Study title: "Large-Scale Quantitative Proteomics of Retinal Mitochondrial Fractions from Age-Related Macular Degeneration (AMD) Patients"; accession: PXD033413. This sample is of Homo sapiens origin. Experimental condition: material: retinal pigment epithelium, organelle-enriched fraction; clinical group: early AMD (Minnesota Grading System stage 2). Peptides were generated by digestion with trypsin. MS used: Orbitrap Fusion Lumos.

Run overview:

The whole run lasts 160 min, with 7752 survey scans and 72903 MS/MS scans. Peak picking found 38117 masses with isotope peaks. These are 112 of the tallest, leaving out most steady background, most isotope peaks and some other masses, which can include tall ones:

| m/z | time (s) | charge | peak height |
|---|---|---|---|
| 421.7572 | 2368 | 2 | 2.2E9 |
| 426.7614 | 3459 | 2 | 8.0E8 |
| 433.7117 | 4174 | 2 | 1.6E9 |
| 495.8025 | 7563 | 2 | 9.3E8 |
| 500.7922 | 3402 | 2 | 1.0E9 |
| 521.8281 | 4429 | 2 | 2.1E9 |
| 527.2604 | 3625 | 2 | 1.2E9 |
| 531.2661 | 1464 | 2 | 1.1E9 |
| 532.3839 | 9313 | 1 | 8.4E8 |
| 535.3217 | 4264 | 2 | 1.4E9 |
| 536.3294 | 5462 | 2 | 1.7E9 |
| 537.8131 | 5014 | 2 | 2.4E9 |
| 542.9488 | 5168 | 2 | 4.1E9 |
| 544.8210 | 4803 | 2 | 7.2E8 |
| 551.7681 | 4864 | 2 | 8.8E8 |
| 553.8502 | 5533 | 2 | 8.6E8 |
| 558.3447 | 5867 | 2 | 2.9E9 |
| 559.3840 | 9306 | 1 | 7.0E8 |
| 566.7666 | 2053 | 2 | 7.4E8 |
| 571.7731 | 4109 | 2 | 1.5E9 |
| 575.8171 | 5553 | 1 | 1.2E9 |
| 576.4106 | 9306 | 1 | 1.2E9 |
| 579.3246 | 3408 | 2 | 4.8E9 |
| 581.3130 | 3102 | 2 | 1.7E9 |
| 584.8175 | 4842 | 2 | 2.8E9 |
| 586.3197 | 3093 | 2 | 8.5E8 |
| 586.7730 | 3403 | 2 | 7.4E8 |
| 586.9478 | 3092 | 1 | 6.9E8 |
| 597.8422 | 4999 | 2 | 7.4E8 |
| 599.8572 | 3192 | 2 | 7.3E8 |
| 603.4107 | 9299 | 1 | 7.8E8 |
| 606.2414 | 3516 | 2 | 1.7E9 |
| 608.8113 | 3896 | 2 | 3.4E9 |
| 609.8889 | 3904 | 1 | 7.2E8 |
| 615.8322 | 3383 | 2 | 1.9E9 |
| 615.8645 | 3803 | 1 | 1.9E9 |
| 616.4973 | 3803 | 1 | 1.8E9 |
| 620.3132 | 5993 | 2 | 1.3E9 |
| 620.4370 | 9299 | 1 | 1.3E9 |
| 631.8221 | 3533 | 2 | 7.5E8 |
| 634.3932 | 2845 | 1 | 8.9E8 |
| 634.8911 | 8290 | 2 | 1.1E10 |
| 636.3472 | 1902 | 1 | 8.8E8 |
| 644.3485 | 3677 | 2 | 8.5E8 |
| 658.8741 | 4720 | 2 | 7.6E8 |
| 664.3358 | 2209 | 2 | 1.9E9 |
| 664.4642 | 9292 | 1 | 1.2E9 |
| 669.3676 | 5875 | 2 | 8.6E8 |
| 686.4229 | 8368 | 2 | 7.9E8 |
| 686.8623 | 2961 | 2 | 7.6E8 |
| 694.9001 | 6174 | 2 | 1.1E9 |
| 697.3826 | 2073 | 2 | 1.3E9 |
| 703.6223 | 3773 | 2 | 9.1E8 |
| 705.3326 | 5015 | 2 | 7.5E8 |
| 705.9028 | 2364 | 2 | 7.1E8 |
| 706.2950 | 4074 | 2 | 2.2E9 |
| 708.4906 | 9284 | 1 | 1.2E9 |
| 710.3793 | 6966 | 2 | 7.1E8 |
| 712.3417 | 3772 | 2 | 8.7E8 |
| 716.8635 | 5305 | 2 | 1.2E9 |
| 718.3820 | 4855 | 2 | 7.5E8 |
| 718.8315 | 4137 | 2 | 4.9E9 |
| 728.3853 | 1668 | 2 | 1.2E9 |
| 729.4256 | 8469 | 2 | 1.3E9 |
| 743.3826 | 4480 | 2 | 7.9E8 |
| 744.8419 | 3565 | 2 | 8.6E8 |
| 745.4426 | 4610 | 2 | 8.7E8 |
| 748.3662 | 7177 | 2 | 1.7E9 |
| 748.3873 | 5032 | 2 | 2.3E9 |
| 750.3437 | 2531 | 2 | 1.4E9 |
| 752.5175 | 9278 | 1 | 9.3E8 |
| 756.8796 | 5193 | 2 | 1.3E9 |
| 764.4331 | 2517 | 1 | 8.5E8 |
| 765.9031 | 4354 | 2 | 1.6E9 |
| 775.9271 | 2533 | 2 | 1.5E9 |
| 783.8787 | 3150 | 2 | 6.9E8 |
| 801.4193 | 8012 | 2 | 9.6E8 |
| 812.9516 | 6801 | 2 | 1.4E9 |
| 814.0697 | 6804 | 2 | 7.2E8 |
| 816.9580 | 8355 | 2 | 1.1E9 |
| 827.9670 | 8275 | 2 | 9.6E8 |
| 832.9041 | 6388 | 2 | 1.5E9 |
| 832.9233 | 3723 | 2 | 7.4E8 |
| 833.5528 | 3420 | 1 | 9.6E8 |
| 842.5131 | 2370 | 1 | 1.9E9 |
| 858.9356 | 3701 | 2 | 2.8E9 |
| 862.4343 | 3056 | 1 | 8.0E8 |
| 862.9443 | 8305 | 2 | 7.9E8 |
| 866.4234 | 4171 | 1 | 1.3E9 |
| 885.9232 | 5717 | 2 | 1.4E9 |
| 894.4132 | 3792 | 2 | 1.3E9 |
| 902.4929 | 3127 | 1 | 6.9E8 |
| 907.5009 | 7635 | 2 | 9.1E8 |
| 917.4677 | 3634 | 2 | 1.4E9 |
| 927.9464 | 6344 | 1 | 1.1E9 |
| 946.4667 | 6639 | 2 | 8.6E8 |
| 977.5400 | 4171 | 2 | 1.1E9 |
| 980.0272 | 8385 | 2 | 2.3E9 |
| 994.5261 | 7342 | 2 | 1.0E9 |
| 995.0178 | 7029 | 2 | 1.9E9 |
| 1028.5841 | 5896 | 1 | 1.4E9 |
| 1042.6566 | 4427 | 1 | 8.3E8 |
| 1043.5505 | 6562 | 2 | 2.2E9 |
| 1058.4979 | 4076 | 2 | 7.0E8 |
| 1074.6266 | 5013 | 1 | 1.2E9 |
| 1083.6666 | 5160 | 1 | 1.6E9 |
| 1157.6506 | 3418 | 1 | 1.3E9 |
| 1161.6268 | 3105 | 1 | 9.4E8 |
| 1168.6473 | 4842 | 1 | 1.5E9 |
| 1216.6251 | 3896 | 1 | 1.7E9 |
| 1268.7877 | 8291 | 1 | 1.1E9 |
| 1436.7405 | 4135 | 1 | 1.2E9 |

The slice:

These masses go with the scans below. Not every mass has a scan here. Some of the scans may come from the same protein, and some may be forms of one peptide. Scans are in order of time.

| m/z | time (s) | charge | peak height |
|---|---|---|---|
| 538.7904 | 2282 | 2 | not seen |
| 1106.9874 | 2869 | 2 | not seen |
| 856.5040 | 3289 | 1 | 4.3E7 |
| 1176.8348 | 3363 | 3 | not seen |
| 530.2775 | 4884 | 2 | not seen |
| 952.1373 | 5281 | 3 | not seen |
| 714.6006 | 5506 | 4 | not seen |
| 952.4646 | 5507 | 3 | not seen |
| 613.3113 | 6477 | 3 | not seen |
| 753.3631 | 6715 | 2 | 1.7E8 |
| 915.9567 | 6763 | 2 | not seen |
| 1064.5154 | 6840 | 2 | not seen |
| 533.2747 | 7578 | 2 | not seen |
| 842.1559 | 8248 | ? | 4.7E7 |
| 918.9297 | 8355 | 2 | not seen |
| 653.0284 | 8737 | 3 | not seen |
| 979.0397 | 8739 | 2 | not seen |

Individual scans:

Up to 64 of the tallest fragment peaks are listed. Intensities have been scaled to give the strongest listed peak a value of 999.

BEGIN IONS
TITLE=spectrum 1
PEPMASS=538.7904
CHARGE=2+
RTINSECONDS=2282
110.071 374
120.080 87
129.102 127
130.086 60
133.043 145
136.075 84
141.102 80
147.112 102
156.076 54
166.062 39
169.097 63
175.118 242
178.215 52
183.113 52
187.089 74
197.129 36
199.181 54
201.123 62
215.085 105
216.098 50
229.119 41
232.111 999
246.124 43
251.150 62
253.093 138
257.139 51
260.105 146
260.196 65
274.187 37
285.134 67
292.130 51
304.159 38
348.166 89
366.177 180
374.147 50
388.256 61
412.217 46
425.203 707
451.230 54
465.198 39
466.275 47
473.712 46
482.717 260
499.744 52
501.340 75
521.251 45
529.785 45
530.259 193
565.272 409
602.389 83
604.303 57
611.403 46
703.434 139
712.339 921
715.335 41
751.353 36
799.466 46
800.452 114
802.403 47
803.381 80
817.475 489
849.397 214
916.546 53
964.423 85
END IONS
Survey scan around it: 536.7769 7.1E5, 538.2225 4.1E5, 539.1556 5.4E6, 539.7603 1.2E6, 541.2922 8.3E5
Peptide: C(cam)VNTTLQIK
ID confidence: 99%
Other candidates: -
Source protein: Adenylyl cyclase-associated protein 1 (CAP1, Q01518)
Fragment assignments:
- y1-H2O, 129.102
- y1-NH3, 130.086
- a1, 133.043
- y1, 147.112
- a2, 232.111
- b2, 260.105
- y2, 260.196
- b3, 374.147
- y3, 388.256
- y4, 501.340
- parent-H2O²⁺, 529.785
- y5, 602.389
- y6, 703.434
- y7-H2O, 799.466
- y7-NH3, 800.452
- y7, 817.475
- y8, 916.546
Probable second peptide in the scan: LDHFNFER (2+), giving y1 175.118, b2 229.119, y2 304.159, b3 366.177, y3 451.230, y4 565.272, y5 712.339, y6 849.397, y7 964.423

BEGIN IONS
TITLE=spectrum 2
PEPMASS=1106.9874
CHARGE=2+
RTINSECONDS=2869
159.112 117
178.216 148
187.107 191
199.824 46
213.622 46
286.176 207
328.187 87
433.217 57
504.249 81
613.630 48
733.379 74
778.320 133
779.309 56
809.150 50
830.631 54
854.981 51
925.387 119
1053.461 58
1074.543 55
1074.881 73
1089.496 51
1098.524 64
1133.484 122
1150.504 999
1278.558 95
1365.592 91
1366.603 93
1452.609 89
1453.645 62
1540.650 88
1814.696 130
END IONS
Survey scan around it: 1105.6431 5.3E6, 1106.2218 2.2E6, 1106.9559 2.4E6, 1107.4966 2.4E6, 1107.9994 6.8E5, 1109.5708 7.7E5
Peptide: SVVIDC(cam)SSSQPQFC(cam)NAGSNR
ID confidence: 99%
Other candidates: -
Source protein: Protein Njmu-R1 (C17orf75, Q9HAS0)
Fragment assignments:
- a2, 159.112
- b2, 187.107
- b3, 286.176
- int VID, 328.187
- y4, 433.217
- y5, 504.249
- y7, 778.320
- y8, 925.387
- y9, 1053.461
- y10-NH3, 1133.484
- y10, 1150.504
- y11, 1278.558
- y12, 1365.592
- y12 M+1, 1366.603
- y13, 1452.609
- y16, 1814.696

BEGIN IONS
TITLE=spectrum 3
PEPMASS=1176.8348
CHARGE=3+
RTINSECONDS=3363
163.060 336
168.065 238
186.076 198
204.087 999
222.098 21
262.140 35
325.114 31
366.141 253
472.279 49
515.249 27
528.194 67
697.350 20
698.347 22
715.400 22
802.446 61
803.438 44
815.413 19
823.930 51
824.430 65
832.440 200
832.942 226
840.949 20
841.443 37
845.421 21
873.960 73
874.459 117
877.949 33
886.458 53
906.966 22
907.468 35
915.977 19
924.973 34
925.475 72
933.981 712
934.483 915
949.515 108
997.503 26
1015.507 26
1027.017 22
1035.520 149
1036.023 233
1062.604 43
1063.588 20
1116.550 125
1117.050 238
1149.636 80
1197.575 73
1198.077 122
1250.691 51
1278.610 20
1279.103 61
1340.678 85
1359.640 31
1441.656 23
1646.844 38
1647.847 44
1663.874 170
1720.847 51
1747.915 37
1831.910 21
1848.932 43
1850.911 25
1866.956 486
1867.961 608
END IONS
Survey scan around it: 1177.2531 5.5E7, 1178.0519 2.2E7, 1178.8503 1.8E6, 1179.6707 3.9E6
Peptide: GELN(HexNAc2Hex9)TSIFSSRPIDK
ID confidence: 90%
Other candidates: -
Source protein: Prenylcysteine oxidase 1 (PCYOX1, Q9UHG3)
Fragment assignments:
- HexNAc-2H2O oxonium, 168.065
- HexNAc-H2O oxonium, 186.076
- HexNAc oxonium, 204.087
- y2, 262.140
- HexHexNAc oxonium, 366.141
- y4, 472.279
- b5, 515.249
- Hex2HexNAc oxonium, 528.194
- b7-H2O, 697.350
- b7-NH3, 698.347
- y6, 715.400
- y7, 802.446
- Y0²⁺, 832.440
- Y0²⁺ M+1, 832.942
- b8-NH3, 845.421
- Y1²⁺, 933.981
- Y1²⁺ M+1, 934.483
- y8, 949.515
- Y2²⁺, 1035.520
- Y2²⁺ M+1, 1036.023
- y9, 1062.604
- Y3²⁺, 1116.550
- Y3²⁺ M+1, 1117.050
- y10, 1149.636
- Y4²⁺, 1197.575
- Y4²⁺ M+1, 1198.077
- y11, 1250.691
- Y5²⁺, 1278.610
- Y0, 1663.874
- Y1, 1866.956
- Y1 M+1, 1867.961

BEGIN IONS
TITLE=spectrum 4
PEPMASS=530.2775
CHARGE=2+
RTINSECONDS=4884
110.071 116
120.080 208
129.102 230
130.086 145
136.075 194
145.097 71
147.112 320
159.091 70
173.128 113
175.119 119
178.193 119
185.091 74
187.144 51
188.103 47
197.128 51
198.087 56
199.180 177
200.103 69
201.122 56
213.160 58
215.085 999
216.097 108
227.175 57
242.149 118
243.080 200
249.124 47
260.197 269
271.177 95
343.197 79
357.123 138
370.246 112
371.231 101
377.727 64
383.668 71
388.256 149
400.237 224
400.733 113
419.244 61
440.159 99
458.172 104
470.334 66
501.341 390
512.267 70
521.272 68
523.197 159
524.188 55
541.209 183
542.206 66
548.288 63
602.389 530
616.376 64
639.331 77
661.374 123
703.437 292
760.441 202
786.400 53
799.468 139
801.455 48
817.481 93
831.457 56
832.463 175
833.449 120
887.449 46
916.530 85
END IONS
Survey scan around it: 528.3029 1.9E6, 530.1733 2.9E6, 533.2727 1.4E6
Relative to scan 1, the neutral mass is about 17.03 Da lighter. The peaks in common include that scan's y1, y2, y3, y4, y5, y6 and y7. Shifted by that mass: that scan's b2 to 243.080, b3 to 357.123.
Peptide: C(pyrocam)VNTTLQIK
ID confidence: 75%
Other candidates: none of these, probability 25%
Source protein: Adenylyl cyclase-associated protein 1 (CAP1, Q01518), if the peptide is right
Fragment assignments:
- y1-H2O, 129.102
- y1-NH3, 130.086
- y1, 147.112
- int NT-CO, 188.103
- int NT-H2O, 198.087
- a2, 215.085
- int NT, 216.097
- int LQ, 242.149
- b2, 243.080
- y2, 260.197
- int TLQ, 343.197
- b3, 357.123
- y3-H2O, 370.246
- y3-NH3, 371.231
- y3, 388.256
- y7-H2O²⁺, 400.237
- y7-NH3²⁺, 400.733
- b4-H2O, 440.159
- b4, 458.172
- y4, 501.341
- parent-H2O²⁺, 521.272
- b5-H2O, 541.209
- y5, 602.389
- y6, 703.437
- y7-H2O, 799.468
- y7, 817.481

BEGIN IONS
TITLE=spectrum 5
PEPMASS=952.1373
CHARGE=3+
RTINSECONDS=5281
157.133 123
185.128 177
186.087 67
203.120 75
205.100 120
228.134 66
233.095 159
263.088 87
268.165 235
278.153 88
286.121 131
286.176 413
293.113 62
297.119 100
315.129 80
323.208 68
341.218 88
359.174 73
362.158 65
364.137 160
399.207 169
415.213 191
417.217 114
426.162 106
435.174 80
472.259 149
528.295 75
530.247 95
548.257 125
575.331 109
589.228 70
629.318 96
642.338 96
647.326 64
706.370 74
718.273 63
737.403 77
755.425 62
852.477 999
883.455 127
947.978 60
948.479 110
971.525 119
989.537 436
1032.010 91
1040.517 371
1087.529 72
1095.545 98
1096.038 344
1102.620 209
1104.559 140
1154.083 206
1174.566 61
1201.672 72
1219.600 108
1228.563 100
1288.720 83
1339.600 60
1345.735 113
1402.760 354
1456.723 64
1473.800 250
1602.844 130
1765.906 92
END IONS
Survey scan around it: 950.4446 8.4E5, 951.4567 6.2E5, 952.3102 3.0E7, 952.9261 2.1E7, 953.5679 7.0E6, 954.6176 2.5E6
Peptide: LATMMVQGQEYEAGGSVIHPLNLHMK
ID confidence: 99%
Other candidates: -
Source protein: Prenylcysteine oxidase 1 (PCYOX1, Q9UHG3)
Fragment assignments:
- a2, 157.133
- b2, 185.128
- int QG, 186.087
- int TM-CO, 205.100
- int VQ, 228.134
- int TM, 233.095
- int MM, 263.088
- b3-H2O, 268.165
- y2, 278.153
- b3, 286.176
- int EY, 293.113
- int GQE-H2O, 297.119
- int GQE, 315.129
- int LNL, 341.218
- int MVQ, 359.174
- int MMV, 362.158
- int TMM, 364.137
- b4-H2O, 399.207
- y3, 415.213
- b4, 417.217
- int ATMM, 435.174
- y4, 528.295
- b5-H2O, 530.247
- b5, 548.257
- int PLNLH, 575.331
- b6-H2O, 629.318
- y5, 642.338
- b6, 647.326
- int PLNLHM, 706.370
- y14²⁺, 737.403
- y6, 755.425
- y7, 852.477
- y16²⁺, 883.455
- y17²⁺, 947.978
- y17²⁺ M+1, 948.479
- y8, 989.537
- y19-NH3²⁺, 1032.010
- y19²⁺, 1040.517
- y20-H2O²⁺, 1095.545
- y20-NH3²⁺, 1096.038
- y9, 1102.620
- y21²⁺, 1154.083
- y22²⁺, 1219.600
- y11, 1288.720
- y12, 1345.735
- y13, 1402.760
- y14, 1473.800
- y15, 1602.844
- y16, 1765.906

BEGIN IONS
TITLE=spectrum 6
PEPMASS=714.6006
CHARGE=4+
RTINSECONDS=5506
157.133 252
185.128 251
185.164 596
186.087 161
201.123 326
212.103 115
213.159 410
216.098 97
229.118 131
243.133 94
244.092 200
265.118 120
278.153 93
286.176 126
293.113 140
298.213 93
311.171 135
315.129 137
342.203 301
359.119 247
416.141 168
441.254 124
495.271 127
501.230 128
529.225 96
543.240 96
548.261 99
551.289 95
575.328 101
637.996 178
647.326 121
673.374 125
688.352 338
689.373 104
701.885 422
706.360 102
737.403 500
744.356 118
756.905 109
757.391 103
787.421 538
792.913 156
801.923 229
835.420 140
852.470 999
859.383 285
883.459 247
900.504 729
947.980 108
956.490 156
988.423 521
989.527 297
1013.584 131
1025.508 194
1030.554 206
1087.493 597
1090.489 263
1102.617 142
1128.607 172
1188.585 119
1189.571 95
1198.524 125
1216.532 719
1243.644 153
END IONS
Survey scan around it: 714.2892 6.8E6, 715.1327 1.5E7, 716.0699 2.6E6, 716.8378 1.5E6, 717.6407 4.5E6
Compared with scan 5, the neutral mass is about 0.98 Da heavier. Shared peaks include that scan's b6, y2, y7, y8, y9, y14²⁺, y16²⁺ and y17²⁺.
Peptide: LATMMVQ(deam)GQEYEAGGSVIHPLNLHMK
ID confidence: 50%
Other candidates: LATMMVQGQ(deam)EYEAGGSVIHPLNLHMK, probability 45%
Localization is not certain.
Source protein: Prenylcysteine oxidase 1 (PCYOX1, Q9UHG3)
Fragment assignments under the best match:
- a2, 157.133
- b2, 185.128
- int AGG, 186.087
- y2, 278.153
- b3, 286.176
- int Q(deam)GQ, 315.129
- y8²⁺, 495.271
- b5, 548.261
- int PLNLH, 575.328
- b6, 647.326
- y12²⁺, 673.374
- y13²⁺, 701.885
- y14²⁺, 737.403
- y15-H2O²⁺, 792.913
- y15²⁺, 801.923
- y7, 852.470
- y16²⁺, 883.459
- y17²⁺, 947.980
- y8, 989.527
- b10, 1090.489
- y9, 1102.617

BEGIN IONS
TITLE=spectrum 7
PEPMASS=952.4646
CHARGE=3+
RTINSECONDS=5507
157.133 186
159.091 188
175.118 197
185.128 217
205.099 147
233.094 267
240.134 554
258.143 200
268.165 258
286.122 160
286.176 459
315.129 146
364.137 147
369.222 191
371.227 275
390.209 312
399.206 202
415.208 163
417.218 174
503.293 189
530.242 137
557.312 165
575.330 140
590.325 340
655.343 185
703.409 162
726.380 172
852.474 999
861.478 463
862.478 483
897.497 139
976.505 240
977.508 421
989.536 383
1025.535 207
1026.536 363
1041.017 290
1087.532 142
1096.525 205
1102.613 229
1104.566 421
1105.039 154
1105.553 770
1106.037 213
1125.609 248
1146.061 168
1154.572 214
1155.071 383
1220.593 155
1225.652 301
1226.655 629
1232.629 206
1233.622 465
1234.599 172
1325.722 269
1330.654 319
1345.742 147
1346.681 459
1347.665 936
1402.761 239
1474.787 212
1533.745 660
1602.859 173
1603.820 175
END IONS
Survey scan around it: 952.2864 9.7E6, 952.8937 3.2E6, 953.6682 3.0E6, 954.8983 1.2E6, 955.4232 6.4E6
Peptide: LATMMVQGQ(deam)EYEAGGSVIHPLNLHMK
ID confidence: 45%
Other candidates: LATMMVQ(deam)GQEYEAGGSVIHPLNLHMK, probability 5%; none of these, probability 50%
Localization is not certain.
Source protein: Prenylcysteine oxidase 1 (PCYOX1, Q9UHG3), if the peptide is right
Fragment assignments under the best match:
- a2, 157.133
- b2, 185.128
- b3-H2O, 268.165
- b3, 286.176
- int QGQ(deam), 315.129
- int TMM, 364.137
- b4-H2O, 399.206
- y3, 415.208
- b4, 417.218
- b5-H2O, 530.242
- int PLNLH, 575.330
- y7, 852.474
- y8, 989.536
- y19²⁺, 1041.017
- y20-NH3²⁺, 1096.525
- y9, 1102.613
- y20²⁺, 1105.039
- y21-NH3²⁺, 1146.061
- y21²⁺, 1154.572
- y21²⁺ M+1, 1155.071
- y12, 1345.742
- y13, 1402.761
- y15, 1602.859

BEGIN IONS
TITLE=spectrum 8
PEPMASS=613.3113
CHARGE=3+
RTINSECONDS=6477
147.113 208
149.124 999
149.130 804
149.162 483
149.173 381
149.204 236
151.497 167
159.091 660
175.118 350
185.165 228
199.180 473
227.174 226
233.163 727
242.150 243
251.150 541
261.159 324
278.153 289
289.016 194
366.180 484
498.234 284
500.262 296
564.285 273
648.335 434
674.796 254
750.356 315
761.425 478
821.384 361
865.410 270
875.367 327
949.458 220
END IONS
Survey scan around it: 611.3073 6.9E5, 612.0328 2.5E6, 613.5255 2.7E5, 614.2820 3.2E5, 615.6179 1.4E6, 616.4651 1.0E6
Peptide: VHEPTWAQQLLQEMK
ID confidence: 99%
Other candidates: -
Source protein: Transmembrane protein 234 (TMEM234, Q8WY98)
Fragment assignments:
- y1, 147.113
- immonium W, 159.091
- y2, 278.153
- b3, 366.180
- y8-H2O²⁺, 500.262
- b5, 564.285
- y5, 648.335
- b6, 750.356
- y6, 761.425
- b7, 821.384
- b8, 949.458

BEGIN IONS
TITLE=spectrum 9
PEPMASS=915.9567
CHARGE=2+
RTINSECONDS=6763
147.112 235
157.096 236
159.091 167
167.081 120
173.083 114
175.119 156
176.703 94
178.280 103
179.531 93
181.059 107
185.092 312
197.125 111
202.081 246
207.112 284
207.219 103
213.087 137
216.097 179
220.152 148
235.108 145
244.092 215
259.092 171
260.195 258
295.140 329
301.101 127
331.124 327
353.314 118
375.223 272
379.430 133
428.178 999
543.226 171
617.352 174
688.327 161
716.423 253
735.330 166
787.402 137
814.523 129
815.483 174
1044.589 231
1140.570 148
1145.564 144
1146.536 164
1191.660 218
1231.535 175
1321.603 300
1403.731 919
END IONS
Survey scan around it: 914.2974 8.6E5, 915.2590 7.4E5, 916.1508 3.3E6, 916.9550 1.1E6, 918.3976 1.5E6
Peptide: PSQDPDFTQVVELDLK
ID confidence: 99%
Other candidates: -
Source protein: Cytoplasmic aconitate hydratase (ACO1, P21399)
Fragment assignments:
- y1, 147.112
- a2, 157.096
- b2-H2O, 167.081
- b2, 185.092
- int DP, 213.087
- int SQ, 216.097
- int QD, 244.092
- y2, 260.195
- b3-H2O, 295.140
- int SQD, 331.124
- y3, 375.223
- b4, 428.178
- y5, 617.352
- int PDFTQV, 688.327
- y6, 716.423
- y7, 815.483
- y9, 1044.589
- y10, 1191.660
- y12, 1403.731

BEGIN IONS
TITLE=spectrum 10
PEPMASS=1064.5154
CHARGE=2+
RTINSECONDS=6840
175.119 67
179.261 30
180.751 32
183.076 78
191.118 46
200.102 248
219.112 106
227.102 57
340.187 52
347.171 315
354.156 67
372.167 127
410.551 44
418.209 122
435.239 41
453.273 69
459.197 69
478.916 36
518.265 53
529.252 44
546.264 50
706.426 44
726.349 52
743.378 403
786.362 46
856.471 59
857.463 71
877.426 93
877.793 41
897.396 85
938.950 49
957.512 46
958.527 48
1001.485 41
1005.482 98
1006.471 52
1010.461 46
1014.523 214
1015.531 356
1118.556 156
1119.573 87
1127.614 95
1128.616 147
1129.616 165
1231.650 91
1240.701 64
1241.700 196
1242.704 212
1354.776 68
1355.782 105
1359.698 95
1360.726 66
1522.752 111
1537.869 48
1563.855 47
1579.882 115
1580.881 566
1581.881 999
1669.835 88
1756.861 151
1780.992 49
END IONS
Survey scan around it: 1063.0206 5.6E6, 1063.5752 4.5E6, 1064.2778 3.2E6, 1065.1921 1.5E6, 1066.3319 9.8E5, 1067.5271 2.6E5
Peptide: SFHSFYQLLQGGSEQMLR
ID confidence: 99%
Other candidates: -
Source protein: Unconventional myosin-Id (MYO1D, O94832)
Fragment assignments:
- y1, 175.119
- b3-H2O, 354.156
- b3, 372.167
- b4, 459.197
- y8, 877.426
- b7, 897.396
- y16-NH3²⁺, 938.950
- y9, 1005.482
- b8, 1010.461
- y10, 1118.556
- y11, 1231.650
- y12, 1359.698
- y13, 1522.752
- y14, 1669.835
- y15, 1756.861

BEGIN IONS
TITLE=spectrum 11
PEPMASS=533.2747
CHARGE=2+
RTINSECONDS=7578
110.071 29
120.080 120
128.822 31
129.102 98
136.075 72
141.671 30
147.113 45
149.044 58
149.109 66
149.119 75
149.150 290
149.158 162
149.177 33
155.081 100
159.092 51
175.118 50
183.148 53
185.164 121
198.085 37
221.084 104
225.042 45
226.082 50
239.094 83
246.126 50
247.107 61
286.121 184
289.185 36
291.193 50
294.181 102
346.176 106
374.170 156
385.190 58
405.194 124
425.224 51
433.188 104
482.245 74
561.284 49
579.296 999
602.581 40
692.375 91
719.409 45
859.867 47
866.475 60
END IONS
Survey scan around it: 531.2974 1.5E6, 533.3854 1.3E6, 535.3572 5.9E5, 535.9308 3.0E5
Peptide: (pyro)-QYVIPGMFK
ID confidence: 99%
Other candidates: -
Source protein: Cytoplasmic aconitate hydratase (ACO1, P21399)
Fragment assignments:
- immonium F, 120.080
- y1-H2O, 129.102
- immonium Y, 136.075
- y1, 147.113
- int PG, 155.081
- a2, 247.107
- int PGM, 286.121
- y2, 294.181
- a3, 346.176
- b3, 374.170
- y3, 425.224
- int PGMF, 433.188
- y4, 482.245
- y5, 579.296
- y6, 692.375

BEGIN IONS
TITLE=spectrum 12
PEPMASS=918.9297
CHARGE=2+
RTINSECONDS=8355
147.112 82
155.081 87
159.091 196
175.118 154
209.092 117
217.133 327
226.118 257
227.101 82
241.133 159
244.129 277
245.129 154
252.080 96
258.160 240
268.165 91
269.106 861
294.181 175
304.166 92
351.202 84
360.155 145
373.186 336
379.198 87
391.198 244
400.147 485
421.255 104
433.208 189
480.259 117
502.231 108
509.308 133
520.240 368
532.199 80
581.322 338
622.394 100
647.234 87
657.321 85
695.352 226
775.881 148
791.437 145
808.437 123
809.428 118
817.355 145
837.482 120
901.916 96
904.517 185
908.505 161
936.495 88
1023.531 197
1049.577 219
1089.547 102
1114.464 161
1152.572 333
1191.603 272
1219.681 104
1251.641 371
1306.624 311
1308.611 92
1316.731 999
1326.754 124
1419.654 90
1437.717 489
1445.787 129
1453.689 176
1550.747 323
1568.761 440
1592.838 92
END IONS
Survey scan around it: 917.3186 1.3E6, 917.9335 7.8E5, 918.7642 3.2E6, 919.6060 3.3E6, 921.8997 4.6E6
Peptide: MHMWVEDVLDKFMR
ID confidence: 99%
Other candidates: -
Source protein: Prenylcysteine oxidase 1 (PCYOX1, Q9UHG3)
Fragment assignments:
- immonium W, 159.091
- y1, 175.118
- b2, 269.106
- int DKF, 391.198
- b3, 400.147
- y4, 581.322
- y12-H2O²⁺, 775.881
- y6, 809.428
- y7, 908.505
- y8, 1023.531
- y9, 1152.572
- y10, 1251.641
- y11, 1437.717
- y12-H2O, 1550.747
- y12, 1568.761
Probable second peptide in the scan: WVPFDGDDIQLEFVR (2+), giving y3 421.255, y6 791.437, b7 817.355, y10 1191.603, y11 1306.624, y12 1453.689

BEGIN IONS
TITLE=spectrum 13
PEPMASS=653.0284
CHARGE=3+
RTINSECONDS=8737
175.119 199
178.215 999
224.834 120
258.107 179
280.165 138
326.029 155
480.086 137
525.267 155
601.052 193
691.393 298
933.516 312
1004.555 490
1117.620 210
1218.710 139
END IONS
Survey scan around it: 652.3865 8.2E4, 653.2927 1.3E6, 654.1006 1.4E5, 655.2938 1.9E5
Peptide: GAEATLPTVIAELQQFLR
ID confidence: 90%
Other candidates: -
Source protein: GPI ethanolamine phosphate transferase 3, catalytic subunit (PIGO, Q8TEQ8)
Fragment assignments:
- y1, 175.119
- b3, 258.107
- b6-H2O, 525.267
- y5, 691.393
- y7, 933.516
- y8, 1004.555
- y9, 1117.620

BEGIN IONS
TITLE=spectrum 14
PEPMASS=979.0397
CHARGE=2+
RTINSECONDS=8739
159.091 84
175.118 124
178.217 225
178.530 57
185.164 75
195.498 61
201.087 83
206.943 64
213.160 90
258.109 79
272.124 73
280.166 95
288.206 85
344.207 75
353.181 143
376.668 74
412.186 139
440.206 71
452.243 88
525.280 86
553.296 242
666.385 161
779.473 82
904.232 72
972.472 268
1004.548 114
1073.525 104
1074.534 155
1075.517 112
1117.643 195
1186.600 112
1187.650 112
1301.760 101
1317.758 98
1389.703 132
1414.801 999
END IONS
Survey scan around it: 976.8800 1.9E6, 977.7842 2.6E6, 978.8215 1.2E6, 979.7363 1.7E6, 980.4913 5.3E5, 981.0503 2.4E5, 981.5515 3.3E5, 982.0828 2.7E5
Same neutral mass as scan 13, at another charge and at about the same time. Recurring here: scan 13's b3, y1, y8 and y9.
Peptide: GAEATLPTVIAELQQFLR
ID confidence: 90%
Other candidates: -
Source protein: GPI ethanolamine phosphate transferase 3, catalytic subunit (PIGO, Q8TEQ8)
Fragment assignments:
- y1, 175.118
- b3, 258.109
- int AEA, 272.124
- y2, 288.206
- b5-H2O, 412.186
- y8, 1004.548
- y9, 1117.643
- y11, 1317.758
- y12, 1414.801

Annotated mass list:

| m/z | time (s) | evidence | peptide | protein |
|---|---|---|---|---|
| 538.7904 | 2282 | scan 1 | C(cam)VNTTLQIK | CAP1 |
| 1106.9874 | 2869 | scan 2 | SVVIDC(cam)SSSQPQFC(cam)NAGSNR | C17orf75 |
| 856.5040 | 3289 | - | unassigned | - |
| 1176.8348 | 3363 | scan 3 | GELN(HexNAc2Hex9)TSIFSSRPIDK | PCYOX1 |
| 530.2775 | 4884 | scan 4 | C(pyrocam)VNTTLQIK (uncertain) | CAP1, if the peptide is right |
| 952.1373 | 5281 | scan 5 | LATMMVQGQEYEAGGSVIHPLNLHMK | PCYOX1 |
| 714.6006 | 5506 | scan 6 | LATMMVQ(deam)GQEYEAGGSVIHPLNLHMK (site uncertain) | PCYOX1 |
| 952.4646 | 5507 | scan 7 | LATMMVQGQ(deam)EYEAGGSVIHPLNLHMK (only a guess) | PCYOX1, if the peptide is right |
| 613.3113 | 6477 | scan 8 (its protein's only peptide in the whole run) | VHEPTWAQQLLQEMK | TMEM234 (rests on one peptide) |
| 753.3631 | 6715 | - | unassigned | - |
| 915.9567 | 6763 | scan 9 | PSQDPDFTQVVELDLK | ACO1 |
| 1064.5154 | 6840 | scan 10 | SFHSFYQLLQGGSEQMLR | MYO1D |
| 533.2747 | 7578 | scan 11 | (pyro)-QYVIPGMFK | ACO1 |
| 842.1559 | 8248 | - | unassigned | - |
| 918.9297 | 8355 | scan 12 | MHMWVEDVLDKFMR | PCYOX1 |
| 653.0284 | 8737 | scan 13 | GAEATLPTVIAELQQFLR | PIGO |
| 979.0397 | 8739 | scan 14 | GAEATLPTVIAELQQFLR | PIGO |

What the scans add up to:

- Scans 3, 5, 6 and 12: 3 peptides of Prenylcysteine oxidase 1 (PCYOX1, Q9UHG3). These scans cover residues 75-100, 152-165 and 350-364 of its 505 residues. Scan 7 may belong here too.
- Scans 9 and 11: 2 peptides of Cytoplasmic aconitate hydratase (ACO1, P21399). These scans cover residues 349-364 and 602-610 of its 889 residues.